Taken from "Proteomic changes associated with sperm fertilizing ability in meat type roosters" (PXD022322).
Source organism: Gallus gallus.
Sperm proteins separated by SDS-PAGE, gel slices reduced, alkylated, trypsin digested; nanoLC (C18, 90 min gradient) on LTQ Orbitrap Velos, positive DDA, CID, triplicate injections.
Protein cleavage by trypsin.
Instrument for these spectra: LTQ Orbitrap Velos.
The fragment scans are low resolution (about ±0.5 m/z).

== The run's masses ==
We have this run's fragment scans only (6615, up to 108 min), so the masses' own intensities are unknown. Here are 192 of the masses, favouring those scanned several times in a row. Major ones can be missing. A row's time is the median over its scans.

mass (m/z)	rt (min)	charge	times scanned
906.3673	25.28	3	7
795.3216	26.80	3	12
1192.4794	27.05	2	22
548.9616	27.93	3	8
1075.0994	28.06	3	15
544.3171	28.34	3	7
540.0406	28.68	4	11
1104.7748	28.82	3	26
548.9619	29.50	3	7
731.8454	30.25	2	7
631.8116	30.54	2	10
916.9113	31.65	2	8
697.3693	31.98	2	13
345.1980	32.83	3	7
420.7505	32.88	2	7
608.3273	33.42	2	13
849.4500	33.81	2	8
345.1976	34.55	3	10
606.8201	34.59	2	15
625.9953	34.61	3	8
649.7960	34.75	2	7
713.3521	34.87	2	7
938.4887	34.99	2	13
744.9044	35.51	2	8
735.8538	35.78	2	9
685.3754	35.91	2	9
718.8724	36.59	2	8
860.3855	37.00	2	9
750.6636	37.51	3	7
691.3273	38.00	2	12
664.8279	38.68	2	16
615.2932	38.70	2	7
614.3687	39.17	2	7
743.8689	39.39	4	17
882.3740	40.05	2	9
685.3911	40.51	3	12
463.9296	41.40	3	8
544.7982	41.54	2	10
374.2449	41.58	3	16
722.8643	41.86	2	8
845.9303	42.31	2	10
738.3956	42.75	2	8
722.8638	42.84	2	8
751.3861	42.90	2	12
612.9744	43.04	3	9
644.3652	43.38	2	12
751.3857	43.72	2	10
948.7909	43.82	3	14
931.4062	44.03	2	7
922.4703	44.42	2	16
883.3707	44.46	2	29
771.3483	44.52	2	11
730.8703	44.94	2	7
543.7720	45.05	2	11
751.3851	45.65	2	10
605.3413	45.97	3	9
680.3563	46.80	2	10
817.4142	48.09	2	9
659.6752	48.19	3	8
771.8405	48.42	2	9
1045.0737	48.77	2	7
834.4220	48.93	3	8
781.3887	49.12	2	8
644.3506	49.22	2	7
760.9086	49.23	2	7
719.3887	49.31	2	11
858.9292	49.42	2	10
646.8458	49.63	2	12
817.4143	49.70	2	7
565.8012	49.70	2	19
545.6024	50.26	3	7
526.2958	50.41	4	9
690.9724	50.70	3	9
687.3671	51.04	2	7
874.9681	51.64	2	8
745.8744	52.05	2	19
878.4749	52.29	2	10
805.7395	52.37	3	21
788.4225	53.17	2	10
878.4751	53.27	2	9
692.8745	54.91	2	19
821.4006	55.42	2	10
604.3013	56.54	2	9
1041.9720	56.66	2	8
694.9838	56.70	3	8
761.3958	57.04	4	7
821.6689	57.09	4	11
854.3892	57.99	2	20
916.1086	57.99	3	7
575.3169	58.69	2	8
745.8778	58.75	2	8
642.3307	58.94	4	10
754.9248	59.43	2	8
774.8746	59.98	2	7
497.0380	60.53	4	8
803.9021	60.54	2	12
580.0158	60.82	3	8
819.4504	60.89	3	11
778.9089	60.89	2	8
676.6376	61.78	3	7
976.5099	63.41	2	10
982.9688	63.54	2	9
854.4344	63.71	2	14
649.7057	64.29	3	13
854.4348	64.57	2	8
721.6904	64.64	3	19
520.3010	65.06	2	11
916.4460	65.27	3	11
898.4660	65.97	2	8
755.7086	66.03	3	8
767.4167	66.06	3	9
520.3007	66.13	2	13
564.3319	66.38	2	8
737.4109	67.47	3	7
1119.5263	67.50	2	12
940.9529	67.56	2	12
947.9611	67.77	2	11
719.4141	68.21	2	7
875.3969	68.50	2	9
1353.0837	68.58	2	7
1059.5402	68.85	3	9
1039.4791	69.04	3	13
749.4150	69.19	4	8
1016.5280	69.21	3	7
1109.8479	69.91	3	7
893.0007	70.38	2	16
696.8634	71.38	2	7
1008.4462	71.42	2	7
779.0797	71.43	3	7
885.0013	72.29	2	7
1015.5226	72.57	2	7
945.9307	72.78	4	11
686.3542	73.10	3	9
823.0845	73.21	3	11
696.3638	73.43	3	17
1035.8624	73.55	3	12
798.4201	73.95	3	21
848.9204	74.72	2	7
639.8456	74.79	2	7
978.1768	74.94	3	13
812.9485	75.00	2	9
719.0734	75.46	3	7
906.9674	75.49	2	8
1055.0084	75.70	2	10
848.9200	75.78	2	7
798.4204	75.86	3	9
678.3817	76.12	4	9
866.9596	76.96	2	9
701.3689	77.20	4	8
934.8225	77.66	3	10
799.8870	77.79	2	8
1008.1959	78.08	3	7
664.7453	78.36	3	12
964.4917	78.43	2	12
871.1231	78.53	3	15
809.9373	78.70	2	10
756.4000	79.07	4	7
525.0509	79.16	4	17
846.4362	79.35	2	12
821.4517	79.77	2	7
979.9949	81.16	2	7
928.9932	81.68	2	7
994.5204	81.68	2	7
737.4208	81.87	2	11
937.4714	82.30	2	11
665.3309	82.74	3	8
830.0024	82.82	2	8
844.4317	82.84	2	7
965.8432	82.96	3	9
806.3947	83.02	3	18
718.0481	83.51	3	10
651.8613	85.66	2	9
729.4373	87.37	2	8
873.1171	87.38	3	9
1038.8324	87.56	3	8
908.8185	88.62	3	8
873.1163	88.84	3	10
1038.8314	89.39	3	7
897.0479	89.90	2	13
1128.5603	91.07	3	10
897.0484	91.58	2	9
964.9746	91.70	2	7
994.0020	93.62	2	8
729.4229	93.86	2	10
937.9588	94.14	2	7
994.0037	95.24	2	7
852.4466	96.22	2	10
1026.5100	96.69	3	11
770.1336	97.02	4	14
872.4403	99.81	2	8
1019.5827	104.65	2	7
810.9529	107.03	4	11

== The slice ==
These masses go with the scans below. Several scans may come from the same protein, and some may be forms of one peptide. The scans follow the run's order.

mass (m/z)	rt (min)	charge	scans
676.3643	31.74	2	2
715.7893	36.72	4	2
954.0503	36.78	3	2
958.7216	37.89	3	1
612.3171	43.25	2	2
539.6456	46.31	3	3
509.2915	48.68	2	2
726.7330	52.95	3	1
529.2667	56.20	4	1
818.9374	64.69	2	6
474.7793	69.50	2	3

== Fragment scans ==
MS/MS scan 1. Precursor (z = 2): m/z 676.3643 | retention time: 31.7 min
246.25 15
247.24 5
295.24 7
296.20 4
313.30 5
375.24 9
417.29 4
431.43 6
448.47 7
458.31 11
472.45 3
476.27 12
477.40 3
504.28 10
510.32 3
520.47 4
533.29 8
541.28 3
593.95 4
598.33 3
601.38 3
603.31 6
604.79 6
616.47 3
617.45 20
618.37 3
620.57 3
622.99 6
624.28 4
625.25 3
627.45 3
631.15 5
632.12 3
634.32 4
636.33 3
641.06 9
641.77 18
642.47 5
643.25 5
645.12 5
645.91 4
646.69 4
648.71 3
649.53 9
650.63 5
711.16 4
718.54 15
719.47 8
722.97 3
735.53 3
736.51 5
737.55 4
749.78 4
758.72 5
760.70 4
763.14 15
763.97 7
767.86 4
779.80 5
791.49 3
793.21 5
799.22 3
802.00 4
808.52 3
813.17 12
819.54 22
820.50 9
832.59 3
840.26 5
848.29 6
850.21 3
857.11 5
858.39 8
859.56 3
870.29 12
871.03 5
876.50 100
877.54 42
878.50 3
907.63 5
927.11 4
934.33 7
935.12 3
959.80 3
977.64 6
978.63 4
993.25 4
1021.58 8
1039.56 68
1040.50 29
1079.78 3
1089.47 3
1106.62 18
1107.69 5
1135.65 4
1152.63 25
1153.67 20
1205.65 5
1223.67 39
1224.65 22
Assignments: y2+ +AR at 246.25; y3+ +E at 375.24; y4+ +E at 504.28; y5+ +L at 617.45; y6+ +T at 718.54; y7+ +T at 819.54; y8+ +G at 876.50; y9+ +Y at 1039.56; y10+ +L at 1152.63; y11+ +A at 1223.67; b3+ +KAL at 313.30; b4+ +Y at 476.27; b5+ +G at 533.29; b6+ +T at 634.32; b7+ +T at 735.53; b9+ +LE at 977.64; b10+ +E at 1106.62; y9-H2O+ at 1021.58; y10-NH3+ at 1135.65; y11-H2O+ at 1205.65; b3-H2O+ at 295.24; b4-H2O+ at 458.31; b6-H2O+ at 616.47; b4+ isotope at 477.40; y5+ isotope at 618.37; y6+ isotope at 719.47; y7+ isotope at 820.50; y8+ isotope at 877.54; b9+ isotope at 978.63; y9+ isotope at 1040.50; b10+ isotope at 1107.69; y10+ isotope at 1153.67; y11+ isotope at 1224.65
Call: KALYGTTLEEAR
Confidence in the match: confident
Alternatives: none
Protein: Membrane metalloendopeptidase like 1 (MMEL1, A0A8V0Z4I5)

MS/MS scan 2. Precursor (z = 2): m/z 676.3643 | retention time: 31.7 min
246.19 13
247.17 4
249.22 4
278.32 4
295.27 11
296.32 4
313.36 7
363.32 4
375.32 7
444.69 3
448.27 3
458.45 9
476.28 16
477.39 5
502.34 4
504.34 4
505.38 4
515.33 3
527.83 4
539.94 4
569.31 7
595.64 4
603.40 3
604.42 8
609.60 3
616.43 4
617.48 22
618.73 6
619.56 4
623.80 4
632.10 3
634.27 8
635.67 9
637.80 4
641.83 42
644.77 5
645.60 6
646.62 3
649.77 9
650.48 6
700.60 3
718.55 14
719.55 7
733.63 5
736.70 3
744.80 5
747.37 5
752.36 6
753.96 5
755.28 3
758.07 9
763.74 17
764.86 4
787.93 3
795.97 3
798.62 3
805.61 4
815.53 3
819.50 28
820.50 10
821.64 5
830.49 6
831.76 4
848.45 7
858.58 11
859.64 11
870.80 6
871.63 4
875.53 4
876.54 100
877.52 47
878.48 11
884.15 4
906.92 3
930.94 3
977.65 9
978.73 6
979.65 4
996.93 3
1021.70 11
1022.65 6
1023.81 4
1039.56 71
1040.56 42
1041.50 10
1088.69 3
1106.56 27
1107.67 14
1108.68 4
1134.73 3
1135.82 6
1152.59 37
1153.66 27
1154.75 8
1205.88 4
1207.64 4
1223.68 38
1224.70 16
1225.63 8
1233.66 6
The same precursor as scan 1 and at about the same time. Recurring here: scan 1's y3+, y4+, y6+, y7+, y8+, y9+, y10+ and y11+.
Assignments: y2+ +AR at 246.19; y3+ +E at 375.32; y4+ +E at 504.34; y6+ +TL at 718.55; y7+ +T at 819.50; y8+ +G at 876.54; y9+ +Y at 1039.56; y10+ +L at 1152.59; y11+ +A at 1223.68; b3+ +KAL at 313.36; b4+ +Y at 476.28; b6+ +GT at 634.27; b8+ +TL at 848.45; b9+ +E at 977.65; b10+ +E at 1106.56; y8-H2O+ at 858.58; b3-H2O+ at 295.27; b4-H2O+ at 458.45; b5-H2O+ at 515.33; b6-H2O+ at 616.43; b8-H2O+ at 830.49; b10-H2O+ at 1088.69; a4+ at 448.27; y5+ or b6-NH3+ at 617.48; b4+ isotope at 477.39; y6+ isotope at 719.55; y7+ isotope at 820.50; y8+ isotope at 877.52; b9+ isotope at 978.73; y9+ isotope at 1040.56; b10+ isotope at 1107.67; y10+ isotope at 1153.66; y11+ isotope at 1224.70
Call: KALYGTTLEEAR
Confidence in the match: confident
Alternatives: none
Protein: Membrane metalloendopeptidase like 1 (MMEL1, A0A8V0Z4I5)

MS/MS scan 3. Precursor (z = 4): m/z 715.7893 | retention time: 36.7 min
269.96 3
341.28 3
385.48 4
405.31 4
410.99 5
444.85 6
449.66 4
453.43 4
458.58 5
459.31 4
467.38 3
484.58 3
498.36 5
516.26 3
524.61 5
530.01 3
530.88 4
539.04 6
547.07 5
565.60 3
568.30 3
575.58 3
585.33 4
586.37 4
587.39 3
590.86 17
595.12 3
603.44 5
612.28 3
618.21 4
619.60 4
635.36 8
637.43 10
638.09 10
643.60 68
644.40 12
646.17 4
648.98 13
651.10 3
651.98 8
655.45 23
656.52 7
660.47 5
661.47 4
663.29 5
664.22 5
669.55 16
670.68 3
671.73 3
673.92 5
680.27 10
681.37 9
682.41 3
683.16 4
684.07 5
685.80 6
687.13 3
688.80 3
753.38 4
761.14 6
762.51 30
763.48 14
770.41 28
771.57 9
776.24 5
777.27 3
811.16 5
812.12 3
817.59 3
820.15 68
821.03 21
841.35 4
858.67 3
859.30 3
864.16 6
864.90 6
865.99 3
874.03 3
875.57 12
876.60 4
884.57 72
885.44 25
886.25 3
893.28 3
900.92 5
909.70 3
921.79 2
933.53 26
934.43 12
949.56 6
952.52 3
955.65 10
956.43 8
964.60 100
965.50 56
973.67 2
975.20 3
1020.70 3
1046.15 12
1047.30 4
Assignments: y3+ +YC(cam)R at 498.36; y4+ +H at 635.36; y7+ +EGQ at 949.56; y9++ +C(cam)A at 590.86; y10++ +E at 655.45; y12++ +VD at 762.51; y13++ +D at 820.15; y14++ +E at 884.57; y15++ +C(cam) at 964.60; y15+++ at 643.60; y16++ +Y at 1046.15; b3+ +ALR at 341.28; b5+ +ED at 585.33; b7+ +NA at 770.41; b8+ +Y at 933.53; b11++ +C(cam)ED at 669.55; y14-H2O++ at 875.57; b7+ isotope at 771.57; b8+ isotope at 934.43
Call: ALREDNAYC(cam)EDVDEC(cam)AEGQHYC(cam)R
Confidence in the match: confident
Alternatives: none
Protein: Protein NEL (NEL, Q90827)

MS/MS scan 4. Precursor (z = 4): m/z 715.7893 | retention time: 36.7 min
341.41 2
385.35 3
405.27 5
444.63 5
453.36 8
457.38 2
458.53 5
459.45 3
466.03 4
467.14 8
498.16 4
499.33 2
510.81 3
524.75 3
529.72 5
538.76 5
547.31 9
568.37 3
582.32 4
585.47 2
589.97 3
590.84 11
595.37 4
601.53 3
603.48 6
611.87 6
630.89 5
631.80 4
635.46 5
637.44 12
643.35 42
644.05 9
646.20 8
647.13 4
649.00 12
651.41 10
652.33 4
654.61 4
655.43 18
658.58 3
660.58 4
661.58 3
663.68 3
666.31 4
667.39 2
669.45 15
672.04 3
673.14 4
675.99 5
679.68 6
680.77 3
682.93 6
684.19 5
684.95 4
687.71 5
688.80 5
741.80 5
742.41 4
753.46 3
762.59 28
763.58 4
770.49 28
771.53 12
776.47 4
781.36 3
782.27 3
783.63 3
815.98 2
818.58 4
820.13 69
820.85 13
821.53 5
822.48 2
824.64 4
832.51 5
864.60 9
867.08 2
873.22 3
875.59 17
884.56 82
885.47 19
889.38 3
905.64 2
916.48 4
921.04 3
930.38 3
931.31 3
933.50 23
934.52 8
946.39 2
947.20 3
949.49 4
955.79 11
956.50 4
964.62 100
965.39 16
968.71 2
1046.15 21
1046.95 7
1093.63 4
Same precursor as scan 3 and at about the same time. Shared peaks include that scan's y9++, y10++, y12++, y13++, y14++, y15++, y15+++ and y16++.
Assignments: y3+ +YC(cam)R at 498.16; y4+ +H at 635.46; y7+ +EGQ at 949.49; y9++ +C(cam)A at 590.84; y10++ +E at 655.43; y12++ +VD at 762.59; y13++ +D at 820.13; y14++ +E at 884.56; y15++ +C(cam) at 964.62; y15+++ at 643.35; y16++ +Y at 1046.15; b5+ at 585.47; b7+ +NA at 770.49; b8+ +Y at 933.50; b8++ at 467.14; b9+ +C(cam) at 1093.63; b11++ +ED at 669.45; y14-H2O++ at 875.59; b4-NH3+ at 453.36; b9++ or y13+++ at 547.31; b7+ isotope at 771.53; b8+ isotope at 934.52
Call: ALREDNAYC(cam)EDVDEC(cam)AEGQHYC(cam)R
Confidence in the match: confident
Alternatives: none
Protein: Protein NEL (NEL, Q90827)

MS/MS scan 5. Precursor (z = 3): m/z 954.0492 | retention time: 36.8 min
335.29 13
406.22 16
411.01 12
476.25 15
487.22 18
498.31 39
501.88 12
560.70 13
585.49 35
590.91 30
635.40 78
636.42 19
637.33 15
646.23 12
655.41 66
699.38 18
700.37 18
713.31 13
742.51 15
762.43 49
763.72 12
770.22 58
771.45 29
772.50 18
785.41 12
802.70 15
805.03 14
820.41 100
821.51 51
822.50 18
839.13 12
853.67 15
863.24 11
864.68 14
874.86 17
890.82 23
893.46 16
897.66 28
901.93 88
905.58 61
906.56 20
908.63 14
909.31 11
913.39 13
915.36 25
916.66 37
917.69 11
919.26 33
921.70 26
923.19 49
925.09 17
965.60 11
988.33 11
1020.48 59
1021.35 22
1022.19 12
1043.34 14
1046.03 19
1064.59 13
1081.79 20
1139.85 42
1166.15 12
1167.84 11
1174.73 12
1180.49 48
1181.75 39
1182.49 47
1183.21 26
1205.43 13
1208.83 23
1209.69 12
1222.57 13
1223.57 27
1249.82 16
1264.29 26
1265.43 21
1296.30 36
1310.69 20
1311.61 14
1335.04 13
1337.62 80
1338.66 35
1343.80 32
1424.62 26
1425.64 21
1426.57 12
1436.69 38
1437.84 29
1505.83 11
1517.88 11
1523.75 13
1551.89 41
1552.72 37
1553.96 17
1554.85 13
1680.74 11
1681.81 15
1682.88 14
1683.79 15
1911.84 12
The same neutral mass as scan 3, at another charge and at about the same time. The peaks in common include scan 3's b5+, y3+, y4+, y9++, y10++, y12++ and y16++.
Assignments: y2+ +C(cam)R at 335.29; y3+ +Y at 498.31; y4+ +H at 635.40; y6+ +GQ at 820.41; y8+ +AE at 1020.48; y9+ +C(cam) at 1180.49; y9++ at 590.91; y10++ +E at 655.41; y11+ +D at 1424.62; y12+ +V at 1523.75; y12++ at 762.43; y16++ at 1046.03; y17++ +A at 1081.79; b5+ at 585.49; b6+ +N at 699.38; b10+ at 1222.57; b11+ +D at 1337.62; b12+ +V at 1436.69; b14+ +DE at 1680.74; b16+ +C(cam)A at 1911.84; b20++ at 1181.75; b22++ +YC(cam) at 1343.80; y4+ isotope at 636.42; y6+ isotope at 821.51; y8+ isotope at 1021.35; y11+ isotope at 1425.64; b12+ isotope at 1437.84
Call: ALREDNAYC(cam)EDVDEC(cam)AEGQHYC(cam)R
Confidence in the match: confident
Alternatives: none
Protein: Protein NEL (NEL, Q90827)

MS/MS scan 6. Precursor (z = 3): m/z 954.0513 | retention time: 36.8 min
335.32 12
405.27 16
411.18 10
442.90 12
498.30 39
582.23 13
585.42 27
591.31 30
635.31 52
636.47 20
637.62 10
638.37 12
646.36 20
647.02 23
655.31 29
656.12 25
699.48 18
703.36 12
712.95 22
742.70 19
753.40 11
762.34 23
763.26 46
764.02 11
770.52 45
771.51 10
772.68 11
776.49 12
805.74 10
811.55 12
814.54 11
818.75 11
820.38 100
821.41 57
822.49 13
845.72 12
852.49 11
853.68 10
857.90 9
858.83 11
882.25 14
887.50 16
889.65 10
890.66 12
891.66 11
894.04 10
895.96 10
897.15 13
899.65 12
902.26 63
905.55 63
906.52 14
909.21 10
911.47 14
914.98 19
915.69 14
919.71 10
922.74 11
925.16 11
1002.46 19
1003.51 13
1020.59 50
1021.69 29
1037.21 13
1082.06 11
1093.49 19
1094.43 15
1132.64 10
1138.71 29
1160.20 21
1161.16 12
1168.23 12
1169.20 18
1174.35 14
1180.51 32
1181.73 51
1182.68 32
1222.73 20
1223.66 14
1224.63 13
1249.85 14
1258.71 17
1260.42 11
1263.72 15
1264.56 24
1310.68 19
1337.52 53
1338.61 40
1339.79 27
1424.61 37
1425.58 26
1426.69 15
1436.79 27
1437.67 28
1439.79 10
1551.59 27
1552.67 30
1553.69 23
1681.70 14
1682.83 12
Same neutral mass as scan 3, in a different charge state and at about the same time. Shared peaks include that scan's b5+, b7+, y3+, y4+ and y12++.
Assignments: y2+ +C(cam)R at 335.32; y3+ +Y at 498.30; y4+ +H at 635.31; y5+ +Q at 763.26; y6+ +G at 820.38; y8+ +AE at 1020.59; y9+ +C(cam) at 1180.51; y11+ +DE at 1424.61; y11++ at 712.95; y12++ +V at 762.34; y18++ at 1138.71; y20++ +ED at 1260.42; b5+ at 585.42; b6+ +N at 699.48; b7+ +A at 770.52; b9+ +YC(cam) at 1093.49; b10+ +E at 1222.73; b11+ +D at 1337.52; b12+ +V at 1436.79; b13+ +D at 1551.59; b13++ at 776.49; b20++ at 1181.73; b21++ +Y at 1263.72; y8-H2O+ at 1002.46; y4+ isotope at 636.47; b7+ isotope at 771.51; y6+ isotope at 821.41; y8-H2O+ isotope at 1003.51; y8+ isotope at 1021.69; b9+ isotope at 1094.43; b10+ isotope at 1223.66; y11+ isotope at 1425.58; b12+ isotope at 1437.67; b13+ isotope at 1552.67
Call: ALREDNAYC(cam)EDVDEC(cam)AEGQHYC(cam)R
Confidence in the match: confident
Alternatives: none
Protein: Protein NEL (NEL, Q90827)

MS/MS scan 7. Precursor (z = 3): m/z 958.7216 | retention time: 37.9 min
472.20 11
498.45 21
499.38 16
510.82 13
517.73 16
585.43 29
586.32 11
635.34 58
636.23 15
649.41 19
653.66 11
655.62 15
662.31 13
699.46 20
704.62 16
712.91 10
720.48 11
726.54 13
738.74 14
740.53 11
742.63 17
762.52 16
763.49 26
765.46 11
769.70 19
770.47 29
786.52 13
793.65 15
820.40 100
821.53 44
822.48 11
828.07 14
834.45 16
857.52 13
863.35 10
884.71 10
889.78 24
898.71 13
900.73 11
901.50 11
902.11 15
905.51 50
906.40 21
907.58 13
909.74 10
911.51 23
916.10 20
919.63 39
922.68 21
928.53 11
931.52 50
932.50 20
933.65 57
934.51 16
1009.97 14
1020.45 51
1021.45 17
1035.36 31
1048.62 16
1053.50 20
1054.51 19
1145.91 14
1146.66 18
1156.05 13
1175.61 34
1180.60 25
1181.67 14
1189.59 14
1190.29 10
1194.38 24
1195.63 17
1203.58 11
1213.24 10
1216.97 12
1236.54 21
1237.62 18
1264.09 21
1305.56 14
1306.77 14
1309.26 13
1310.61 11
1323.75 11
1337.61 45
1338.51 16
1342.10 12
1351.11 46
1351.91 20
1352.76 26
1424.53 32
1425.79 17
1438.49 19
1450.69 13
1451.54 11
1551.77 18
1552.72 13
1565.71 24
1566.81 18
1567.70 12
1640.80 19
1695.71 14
Relative to scan 6, the neutral mass is about 14.01 Da heavier. The peaks in common include that scan's y4+, y5+, y6+, y8+, y9+, y11+, y11++ and y12++. Moved by the same mass, divided by the ion's charge: that scan's b10+ to 1236.54, b12+ to 1450.69, b13+ to 1565.71, y18++ to 1145.91.
Assignments: y3+ +YC(cam)R at 498.45; y4+ +H at 635.34; y5+ +Q at 763.49; y6+ +G at 820.40; y8+ +AE at 1020.45; y9+ +C(cam) at 1180.60; y11+ +DE at 1424.53; y11++ at 712.91; y12++ +V at 762.52; y14++ +ED at 884.71; y18++ at 1145.91; b5+ at 585.43; b6+ +N at 699.46; b7+ +A at 770.47; b8+ +Y at 933.65; b10+ +C(pam)E at 1236.54; b12+ +DV at 1450.69; b13+ +D at 1565.71; a8+ at 905.51; b5+ isotope at 586.32; y4+ isotope at 636.23; y6+ isotope at 821.53; b8+ isotope at 934.51; y8+ isotope at 1021.45; y9+ isotope at 1181.67; b10+ isotope at 1237.62; b12+ isotope at 1451.54; b13+ isotope at 1566.81
Call: ALREDNAYC(pam)EDVDEC(cam)AEGQHYC(cam)R
Confidence in the match: probable
Alternatives: none
Protein: Protein NEL (NEL, Q90827)

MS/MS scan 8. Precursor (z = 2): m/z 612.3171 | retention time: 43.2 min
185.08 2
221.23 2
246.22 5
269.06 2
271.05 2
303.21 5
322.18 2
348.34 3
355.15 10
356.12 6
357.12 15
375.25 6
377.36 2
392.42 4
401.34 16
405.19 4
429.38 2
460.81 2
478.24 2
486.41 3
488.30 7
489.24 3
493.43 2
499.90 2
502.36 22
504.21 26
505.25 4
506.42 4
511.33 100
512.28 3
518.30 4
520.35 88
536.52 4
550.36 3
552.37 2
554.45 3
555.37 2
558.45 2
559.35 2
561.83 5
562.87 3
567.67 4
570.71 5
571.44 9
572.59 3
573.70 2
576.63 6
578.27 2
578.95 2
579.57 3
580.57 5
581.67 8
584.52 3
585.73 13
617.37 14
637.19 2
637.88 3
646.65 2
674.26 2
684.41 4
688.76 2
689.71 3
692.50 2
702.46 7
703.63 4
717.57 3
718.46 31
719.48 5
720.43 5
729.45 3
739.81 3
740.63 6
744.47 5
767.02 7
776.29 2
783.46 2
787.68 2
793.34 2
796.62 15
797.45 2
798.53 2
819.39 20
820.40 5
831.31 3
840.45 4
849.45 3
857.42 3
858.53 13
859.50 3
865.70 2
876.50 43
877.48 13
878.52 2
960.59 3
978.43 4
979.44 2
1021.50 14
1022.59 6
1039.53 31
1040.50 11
Compared with scan 1, this peptide measures about 128.09 Da lighter. The peaks in common include scan 1's y2+, y3+, y4+, y5+, y6+, y7+, y8+ and y9+. Shifted by that mass: that scan's b3+ to 185.08 (b2+ here), b5+ to 405.19 (b4+ here), b9+ to 849.45 (b8+ here), b10+ to 978.43 (b9+ here).
Assignments: y2+ +AR at 246.22; y3+ +E at 375.25; y4+ +E at 504.21; y5+ +L at 617.37; y6+ +T at 718.46; y7+ +T at 819.39; y8+ +G at 876.50; y9+ +Y at 1039.53; y9++ at 520.35; b2+ +AL at 185.08; b4+ +YG at 405.19; b8+ at 849.45; b9+ +E at 978.43; y7-H2O++ at 401.34; y8-H2O+ at 858.53; y9-H2O+ at 1021.50; y9-H2O++ at 511.33; b5-H2O+ at 488.30; b7-H2O+ at 702.46; b9-H2O+ at 960.59; b5-H2O+ isotope at 489.24; y4+ isotope at 505.25; b7-H2O+ isotope at 703.63; y6+ isotope at 719.48; y7+ isotope at 820.40; y8+ isotope at 877.48; b9+ isotope at 979.44; y9+ isotope at 1040.50
Call: ALYGTTLEEAR
Confidence in the match: confident
Alternatives: none
Protein: Membrane metalloendopeptidase like 1 (MMEL1, A0A8V0Z4I5)

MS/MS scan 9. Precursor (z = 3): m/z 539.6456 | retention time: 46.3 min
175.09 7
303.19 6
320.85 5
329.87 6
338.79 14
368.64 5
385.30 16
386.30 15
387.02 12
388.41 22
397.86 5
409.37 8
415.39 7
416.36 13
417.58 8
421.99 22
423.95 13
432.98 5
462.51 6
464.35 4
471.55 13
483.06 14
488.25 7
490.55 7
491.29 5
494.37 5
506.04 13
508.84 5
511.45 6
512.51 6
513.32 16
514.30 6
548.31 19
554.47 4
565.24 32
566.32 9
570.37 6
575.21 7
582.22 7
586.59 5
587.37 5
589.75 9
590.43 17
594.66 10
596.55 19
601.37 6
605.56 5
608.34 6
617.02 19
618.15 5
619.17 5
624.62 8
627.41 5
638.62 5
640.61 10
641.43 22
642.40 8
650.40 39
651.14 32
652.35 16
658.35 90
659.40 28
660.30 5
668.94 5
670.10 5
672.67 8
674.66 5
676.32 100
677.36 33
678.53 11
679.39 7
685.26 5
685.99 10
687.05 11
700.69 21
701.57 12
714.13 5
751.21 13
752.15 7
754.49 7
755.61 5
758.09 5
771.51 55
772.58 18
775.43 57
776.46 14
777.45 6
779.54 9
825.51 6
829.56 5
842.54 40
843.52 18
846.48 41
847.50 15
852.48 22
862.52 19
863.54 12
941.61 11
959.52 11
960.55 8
Assignments: y1+ +R at 175.09; y2+ +K at 303.19; y3+ +L at 416.36; y6+ +LQN at 771.51; y7+ +A at 842.54; y7++ at 421.99; y8+ +V at 941.61; y10++ +YQ at 617.02; b3+ +RLD at 385.30; b4+ +Y at 548.31; b5+ +Q at 676.32; b5++ at 338.79; b6+ +V at 775.43; b6++ at 388.41; b7+ +A at 846.48; b7++ at 423.95; b8+ +L at 959.52; b10++ +QN at 601.37; y4-NH3+ at 513.32; y5-NH3+ at 641.43; y8++ or b8-H2O++ at 471.55; y5+ or b11++ at 658.35; y4-NH3+ isotope at 514.30; y5-NH3+ isotope at 642.40; b5+ isotope at 677.36; y6+ isotope at 772.58; b6+ isotope at 776.46; y7+ isotope at 843.52; b7+ isotope at 847.50; b8+ isotope at 960.55
Call: RLDYQVALQNLKR
Confidence in the match: confident
Alternatives: none
Protein: ATP synthase subunit b (ATP5PB, A0A8V1A4N7)

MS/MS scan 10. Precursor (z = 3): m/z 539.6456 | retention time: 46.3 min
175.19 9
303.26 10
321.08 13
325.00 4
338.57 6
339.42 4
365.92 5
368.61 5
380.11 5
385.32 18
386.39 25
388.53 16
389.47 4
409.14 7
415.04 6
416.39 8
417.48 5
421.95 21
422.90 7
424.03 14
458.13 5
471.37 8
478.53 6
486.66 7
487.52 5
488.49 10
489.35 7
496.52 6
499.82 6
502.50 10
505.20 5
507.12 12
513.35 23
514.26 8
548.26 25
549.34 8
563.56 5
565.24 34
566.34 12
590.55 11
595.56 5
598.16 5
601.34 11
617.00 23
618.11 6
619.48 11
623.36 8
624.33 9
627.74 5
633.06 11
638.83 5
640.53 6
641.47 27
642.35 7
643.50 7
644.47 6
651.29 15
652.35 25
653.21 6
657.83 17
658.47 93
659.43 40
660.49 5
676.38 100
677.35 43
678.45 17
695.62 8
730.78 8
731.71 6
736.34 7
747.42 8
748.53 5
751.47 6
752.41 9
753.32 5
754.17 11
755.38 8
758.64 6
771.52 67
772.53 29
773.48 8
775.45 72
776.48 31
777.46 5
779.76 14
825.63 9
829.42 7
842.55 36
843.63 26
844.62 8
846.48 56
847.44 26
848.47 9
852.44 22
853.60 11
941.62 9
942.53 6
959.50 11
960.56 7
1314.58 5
Same precursor as scan 9 and at about the same time. Shared peaks include that scan's y1+, y2+, y3+, y6+, y7+, y7++, y8+ and y10++.
Assignments: y1+ +R at 175.19; y2+ +K at 303.26; y3+ +L at 416.39; y5+ +QN at 658.47; y6+ +L at 771.52; y6++ at 386.39; y7+ +A at 842.55; y7++ at 421.95; y8+ +V at 941.62; y10++ +YQ at 617.00; b3+ +RLD at 385.32; b4+ +Y at 548.26; b5+ +Q at 676.38; b6+ +V at 775.45; b6++ at 388.53; b7+ +A at 846.48; b7++ at 424.03; b8+ +L at 959.50; b10++ +QN at 601.34; b11++ +L at 657.83; y4-NH3+ at 513.35; y5-NH3+ at 641.47; b7-NH3+ at 829.42; y4-NH3+ isotope at 514.26; b4+ isotope at 549.34; y5-NH3+ isotope at 642.35; y5+ isotope at 659.43; b5+ isotope at 677.35; y6+ isotope at 772.53; b6+ isotope at 776.48; b7+ isotope at 847.44; b8+ isotope at 960.56
Call: RLDYQVALQNLKR
Confidence in the match: confident
Alternatives: none
Protein: ATP synthase subunit b (ATP5PB, A0A8V1A4N7)

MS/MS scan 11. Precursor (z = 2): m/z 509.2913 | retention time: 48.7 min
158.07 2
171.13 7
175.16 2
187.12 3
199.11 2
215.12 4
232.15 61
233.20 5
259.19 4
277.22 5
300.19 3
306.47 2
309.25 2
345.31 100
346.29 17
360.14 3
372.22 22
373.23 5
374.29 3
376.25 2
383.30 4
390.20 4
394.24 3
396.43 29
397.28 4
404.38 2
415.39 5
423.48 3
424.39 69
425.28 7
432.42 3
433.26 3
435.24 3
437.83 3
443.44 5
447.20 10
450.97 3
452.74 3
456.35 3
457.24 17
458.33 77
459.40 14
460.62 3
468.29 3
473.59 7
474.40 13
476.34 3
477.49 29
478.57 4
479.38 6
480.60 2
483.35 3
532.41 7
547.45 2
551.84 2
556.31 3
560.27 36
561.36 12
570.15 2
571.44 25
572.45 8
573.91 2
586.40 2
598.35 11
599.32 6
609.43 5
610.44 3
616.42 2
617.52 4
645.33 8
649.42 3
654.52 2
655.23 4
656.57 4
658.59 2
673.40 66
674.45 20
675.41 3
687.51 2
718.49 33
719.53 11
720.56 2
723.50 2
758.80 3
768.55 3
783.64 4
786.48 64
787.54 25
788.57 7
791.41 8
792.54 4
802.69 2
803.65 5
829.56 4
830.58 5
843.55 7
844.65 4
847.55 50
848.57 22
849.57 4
Assignments: y1+ +R at 175.16; y2+ +G at 232.15; y3+ +I at 345.31; y4+ +I at 458.33; y5+ +L at 571.44; y6+ +M(ox) at 718.49; y7+ +E at 847.55; y7++ at 424.39; b2+ +AV at 171.13; b3+ +E at 300.19; b4+ +M(ox) at 447.20; b5+ +L at 560.27; b6+ +I at 673.40; b7+ +I at 786.48; b8+ +G at 843.55; y2-NH3+ at 215.12; b7-H2O+ at 768.55; y4+ isotope at 459.40; b5+ isotope at 561.36; y5+ isotope at 572.45; b6+ isotope at 674.45; y6+ isotope at 719.53; b7+ isotope at 787.54; b8+ isotope at 844.65; y7+ isotope at 848.57
Call: AVEM(ox)LIIGR
Confidence in the match: confident
Alternatives: none
Protein: Solute carrier family 2, facilitated glucose transporter member 3 (SLC2A3, P28568)

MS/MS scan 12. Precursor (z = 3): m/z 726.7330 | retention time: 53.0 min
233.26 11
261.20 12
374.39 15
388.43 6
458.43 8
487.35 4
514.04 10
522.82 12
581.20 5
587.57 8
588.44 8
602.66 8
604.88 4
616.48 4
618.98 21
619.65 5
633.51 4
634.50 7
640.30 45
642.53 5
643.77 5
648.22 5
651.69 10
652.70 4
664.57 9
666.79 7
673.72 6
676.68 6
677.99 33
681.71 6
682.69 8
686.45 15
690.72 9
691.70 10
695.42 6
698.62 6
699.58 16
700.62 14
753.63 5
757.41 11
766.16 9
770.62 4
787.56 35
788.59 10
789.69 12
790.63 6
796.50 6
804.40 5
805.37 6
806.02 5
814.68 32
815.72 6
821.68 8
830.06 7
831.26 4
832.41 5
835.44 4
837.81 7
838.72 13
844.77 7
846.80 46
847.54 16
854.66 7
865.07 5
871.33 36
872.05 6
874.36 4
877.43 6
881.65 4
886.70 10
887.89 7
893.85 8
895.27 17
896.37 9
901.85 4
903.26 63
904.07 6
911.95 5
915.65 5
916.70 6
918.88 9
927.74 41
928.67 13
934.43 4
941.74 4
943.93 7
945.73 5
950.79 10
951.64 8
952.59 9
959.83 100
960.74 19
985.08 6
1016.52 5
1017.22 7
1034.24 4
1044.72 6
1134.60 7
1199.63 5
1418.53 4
Assignments: y3+ +LQK at 388.43; y5+ +TV at 588.44; y7+ +AQ at 787.56; y8+ +K at 915.65; y8++ at 458.43; y9+ +E at 1044.72; y9++ at 522.82; y10++ +E at 587.57; y11++ +E at 651.69; y13++ +KM(ox) at 789.69; y15++ +IN at 903.26; y15+++ at 602.66; y16++ +L at 959.83; y16+++ at 640.30; y17+++ +L at 677.99; b2+ +FL at 261.20; b3+ +L at 374.39; b9+ at 1134.60; b16++ at 952.59; y6-NH3+ at 699.58; y9-H2O++ at 514.04; y16-H2O++ at 950.79; a2+ at 233.26; b14++ or y14++ at 846.80; y7+ isotope at 788.59
Call: FLLINKM(ox)EEEKAQTVLQK
Confidence in the match: confident
Alternatives: none
Protein: Solute carrier family 2, facilitated glucose transporter member 3 (SLC2A3, P28568)

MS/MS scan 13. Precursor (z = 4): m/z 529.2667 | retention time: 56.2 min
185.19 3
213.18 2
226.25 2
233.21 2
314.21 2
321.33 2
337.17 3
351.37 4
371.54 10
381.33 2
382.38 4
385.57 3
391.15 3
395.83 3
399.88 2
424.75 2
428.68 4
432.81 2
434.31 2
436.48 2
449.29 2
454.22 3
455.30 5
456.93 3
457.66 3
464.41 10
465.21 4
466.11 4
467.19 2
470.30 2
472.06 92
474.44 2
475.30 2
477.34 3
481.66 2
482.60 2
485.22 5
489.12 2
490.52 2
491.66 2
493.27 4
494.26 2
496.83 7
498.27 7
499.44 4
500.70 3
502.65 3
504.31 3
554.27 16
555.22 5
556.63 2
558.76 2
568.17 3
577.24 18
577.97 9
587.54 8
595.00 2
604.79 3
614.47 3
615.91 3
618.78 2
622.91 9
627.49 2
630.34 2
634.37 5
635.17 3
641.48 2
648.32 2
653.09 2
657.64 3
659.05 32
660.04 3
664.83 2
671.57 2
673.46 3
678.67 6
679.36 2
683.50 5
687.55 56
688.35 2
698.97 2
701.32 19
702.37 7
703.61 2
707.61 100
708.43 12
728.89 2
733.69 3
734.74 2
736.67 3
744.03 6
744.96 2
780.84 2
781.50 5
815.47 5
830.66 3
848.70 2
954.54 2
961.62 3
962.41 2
Assignments: y3+ +WHR at 498.27; y5++ +DK at 371.54; y7++ +AD at 464.41; y9++ +IL at 577.24; y10++ +Y at 659.05; y11++ +P at 707.61; y11+++ at 472.06; b4+ at 455.30; b5+ +V at 554.27; b6+ +F at 701.32; b12++ at 687.55; b5+ isotope at 555.22; b6+ isotope at 702.37
Call: SHTEVFPYILADDKWHR
Confidence in the match: confident
Alternatives: none
Protein: Protein NEL (NEL, Q90827)

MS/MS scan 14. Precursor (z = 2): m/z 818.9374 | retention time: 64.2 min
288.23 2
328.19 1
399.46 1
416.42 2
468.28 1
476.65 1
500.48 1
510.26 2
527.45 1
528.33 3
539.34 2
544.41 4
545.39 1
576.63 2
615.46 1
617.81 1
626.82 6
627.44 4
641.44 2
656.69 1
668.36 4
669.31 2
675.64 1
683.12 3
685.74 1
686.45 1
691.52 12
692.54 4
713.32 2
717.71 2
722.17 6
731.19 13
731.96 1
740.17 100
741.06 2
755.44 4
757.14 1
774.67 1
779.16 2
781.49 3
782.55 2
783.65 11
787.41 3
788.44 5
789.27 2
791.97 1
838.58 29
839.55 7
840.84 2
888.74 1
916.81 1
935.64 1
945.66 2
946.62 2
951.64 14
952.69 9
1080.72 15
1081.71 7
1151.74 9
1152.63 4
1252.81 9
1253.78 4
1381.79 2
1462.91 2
Assignments: y2+ +LR at 288.23; y3+ +K at 416.42; y4+ +Q at 544.41; y5+ +F at 691.52; y6+ +F at 838.58; y7+ +I at 951.64; y8+ +E at 1080.72; y9+ +A at 1151.74; y10+ +T at 1252.81; y10++ at 626.82; y12++ +PE at 740.17; y13++ +S at 783.65; b9+ at 946.62; b13+ at 1462.91; y12-H2O++ at 731.19; b7-H2O+ at 668.36; b8-H2O+ at 781.49; y4+ isotope at 545.39; b7-H2O+ isotope at 669.31; y5+ isotope at 692.54; y6+ isotope at 839.55; y7+ isotope at 952.69; y8+ isotope at 1081.71; y9+ isotope at 1152.63; y10+ isotope at 1253.78
Call: ASPETAEIFFQKLR
Confidence in the match: confident
Alternatives: none
Protein: Protein NEL (NEL, Q90827)

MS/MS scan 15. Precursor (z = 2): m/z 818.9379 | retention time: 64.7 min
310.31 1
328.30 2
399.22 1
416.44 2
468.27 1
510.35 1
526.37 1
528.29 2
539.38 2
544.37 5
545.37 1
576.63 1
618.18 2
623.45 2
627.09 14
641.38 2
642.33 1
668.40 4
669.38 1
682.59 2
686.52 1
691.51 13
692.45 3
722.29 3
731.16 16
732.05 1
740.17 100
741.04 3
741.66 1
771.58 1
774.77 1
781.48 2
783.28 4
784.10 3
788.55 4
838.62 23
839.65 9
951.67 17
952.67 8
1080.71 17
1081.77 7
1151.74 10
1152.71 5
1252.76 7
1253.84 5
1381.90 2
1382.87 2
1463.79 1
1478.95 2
Same precursor as scan 14 and at about the same time. Recurring here: scan 14's y5+, y6+, y7+, y8+, y9+, y10+, y10++ and y12++.
Assignments: y4+ at 544.37; y5+ +F at 691.51; y6+ +F at 838.62; y7+ +I at 951.67; y8+ +E at 1080.71; y9+ +A at 1151.74; y10+ +T at 1252.76; y10++ at 627.09; y12++ +PE at 740.17; y12-H2O++ at 731.16; b5-H2O+ at 468.27; b7-H2O+ at 668.40; b8-H2O+ at 781.48; y4+ isotope at 545.37; b7-H2O+ isotope at 669.38; y5+ isotope at 692.45; y6+ isotope at 839.65; y7+ isotope at 952.67; y8+ isotope at 1081.77; y9+ isotope at 1152.71; y10+ isotope at 1253.84
Call: ASPETAEIFFQKLR
Confidence in the match: confident
Alternatives: none
Protein: Protein NEL (NEL, Q90827)

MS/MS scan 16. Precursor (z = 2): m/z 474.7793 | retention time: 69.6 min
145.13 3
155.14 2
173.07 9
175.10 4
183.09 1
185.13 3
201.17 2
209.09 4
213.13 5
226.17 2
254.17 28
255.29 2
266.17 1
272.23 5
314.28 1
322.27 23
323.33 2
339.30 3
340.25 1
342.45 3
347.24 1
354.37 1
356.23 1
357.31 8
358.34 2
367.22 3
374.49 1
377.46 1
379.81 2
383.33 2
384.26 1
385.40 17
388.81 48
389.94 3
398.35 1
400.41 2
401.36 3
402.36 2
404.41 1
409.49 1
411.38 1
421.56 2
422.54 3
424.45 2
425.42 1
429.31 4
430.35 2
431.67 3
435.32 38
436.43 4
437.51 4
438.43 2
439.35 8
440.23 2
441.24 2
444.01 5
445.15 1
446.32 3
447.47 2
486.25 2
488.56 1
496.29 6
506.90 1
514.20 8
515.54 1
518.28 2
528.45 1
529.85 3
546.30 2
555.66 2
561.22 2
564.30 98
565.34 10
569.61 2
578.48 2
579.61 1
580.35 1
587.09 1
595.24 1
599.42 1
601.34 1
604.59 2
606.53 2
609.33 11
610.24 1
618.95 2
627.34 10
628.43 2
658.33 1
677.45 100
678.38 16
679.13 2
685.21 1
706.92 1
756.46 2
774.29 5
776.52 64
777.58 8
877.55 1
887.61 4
Assignments: y1+ +R at 175.10; y2+ +F at 322.27; y3+ +L at 435.32; y4+ +E at 564.30; y5+ +L at 677.45; y5++ at 339.30; y6+ +V at 776.52; y6++ at 388.81; y7++ +T at 439.35; b2+ +AT at 173.07; b3+ +V at 272.23; b4+ +L at 385.40; b5+ +E at 514.20; b6+ +L at 627.34; b7+ +F at 774.29; b3-H2O+ at 254.17; b4-H2O+ at 367.22; b5-H2O+ at 496.29; b6-H2O+ at 609.33; a2+ at 145.13; a4+ at 357.31; y3+ isotope at 436.43; y4+ isotope at 565.34; b6-H2O+ isotope at 610.24; b6+ isotope at 628.43; y5+ isotope at 678.38; y6+ isotope at 777.58
Call: ATVLELFR
Confidence in the match: confident
Alternatives: none
Protein: Solute carrier family 2, facilitated glucose transporter member 3 (SLC2A3, P28568)

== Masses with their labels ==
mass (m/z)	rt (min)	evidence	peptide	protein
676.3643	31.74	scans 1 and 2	KALYGTTLEEAR	MMEL1
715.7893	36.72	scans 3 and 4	ALREDNAYC(cam)EDVDEC(cam)AEGQHYC(cam)R	NEL
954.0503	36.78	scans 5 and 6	ALREDNAYC(cam)EDVDEC(cam)AEGQHYC(cam)R	NEL
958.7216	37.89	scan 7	ALREDNAYC(pam)EDVDEC(cam)AEGQHYC(cam)R	NEL
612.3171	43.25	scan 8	ALYGTTLEEAR	MMEL1
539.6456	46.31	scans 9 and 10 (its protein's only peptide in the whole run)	RLDYQVALQNLKR	ATP5PB (rests on one peptide)
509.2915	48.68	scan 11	AVEM(ox)LIIGR	SLC2A3
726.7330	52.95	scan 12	FLLINKM(ox)EEEKAQTVLQK	SLC2A3
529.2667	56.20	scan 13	SHTEVFPYILADDKWHR	NEL
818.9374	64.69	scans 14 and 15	ASPETAEIFFQKLR	NEL
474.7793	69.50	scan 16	ATVLELFR	SLC2A3

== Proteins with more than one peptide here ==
- Scans 1, 2 and 8: 2 peptides of Membrane metalloendopeptidase like 1 (MMEL1, A0A8V0Z4I5). These scans cover residues 403-414 of its 758 residues.
- Scans 3, 4, 5, 6, 7, 13, 14 and 15: 3 peptides of Protein NEL (NEL, Q90827). These scans cover residues 69-82, 136-152 and 430-452 of its 816 residues.
- Scans 11, 12 and 16: 3 peptides of Solute carrier family 2, facilitated glucose transporter member 3 (SLC2A3, P28568). These scans cover residues 117-125, 212-229 and 256-263 of its 496 residues.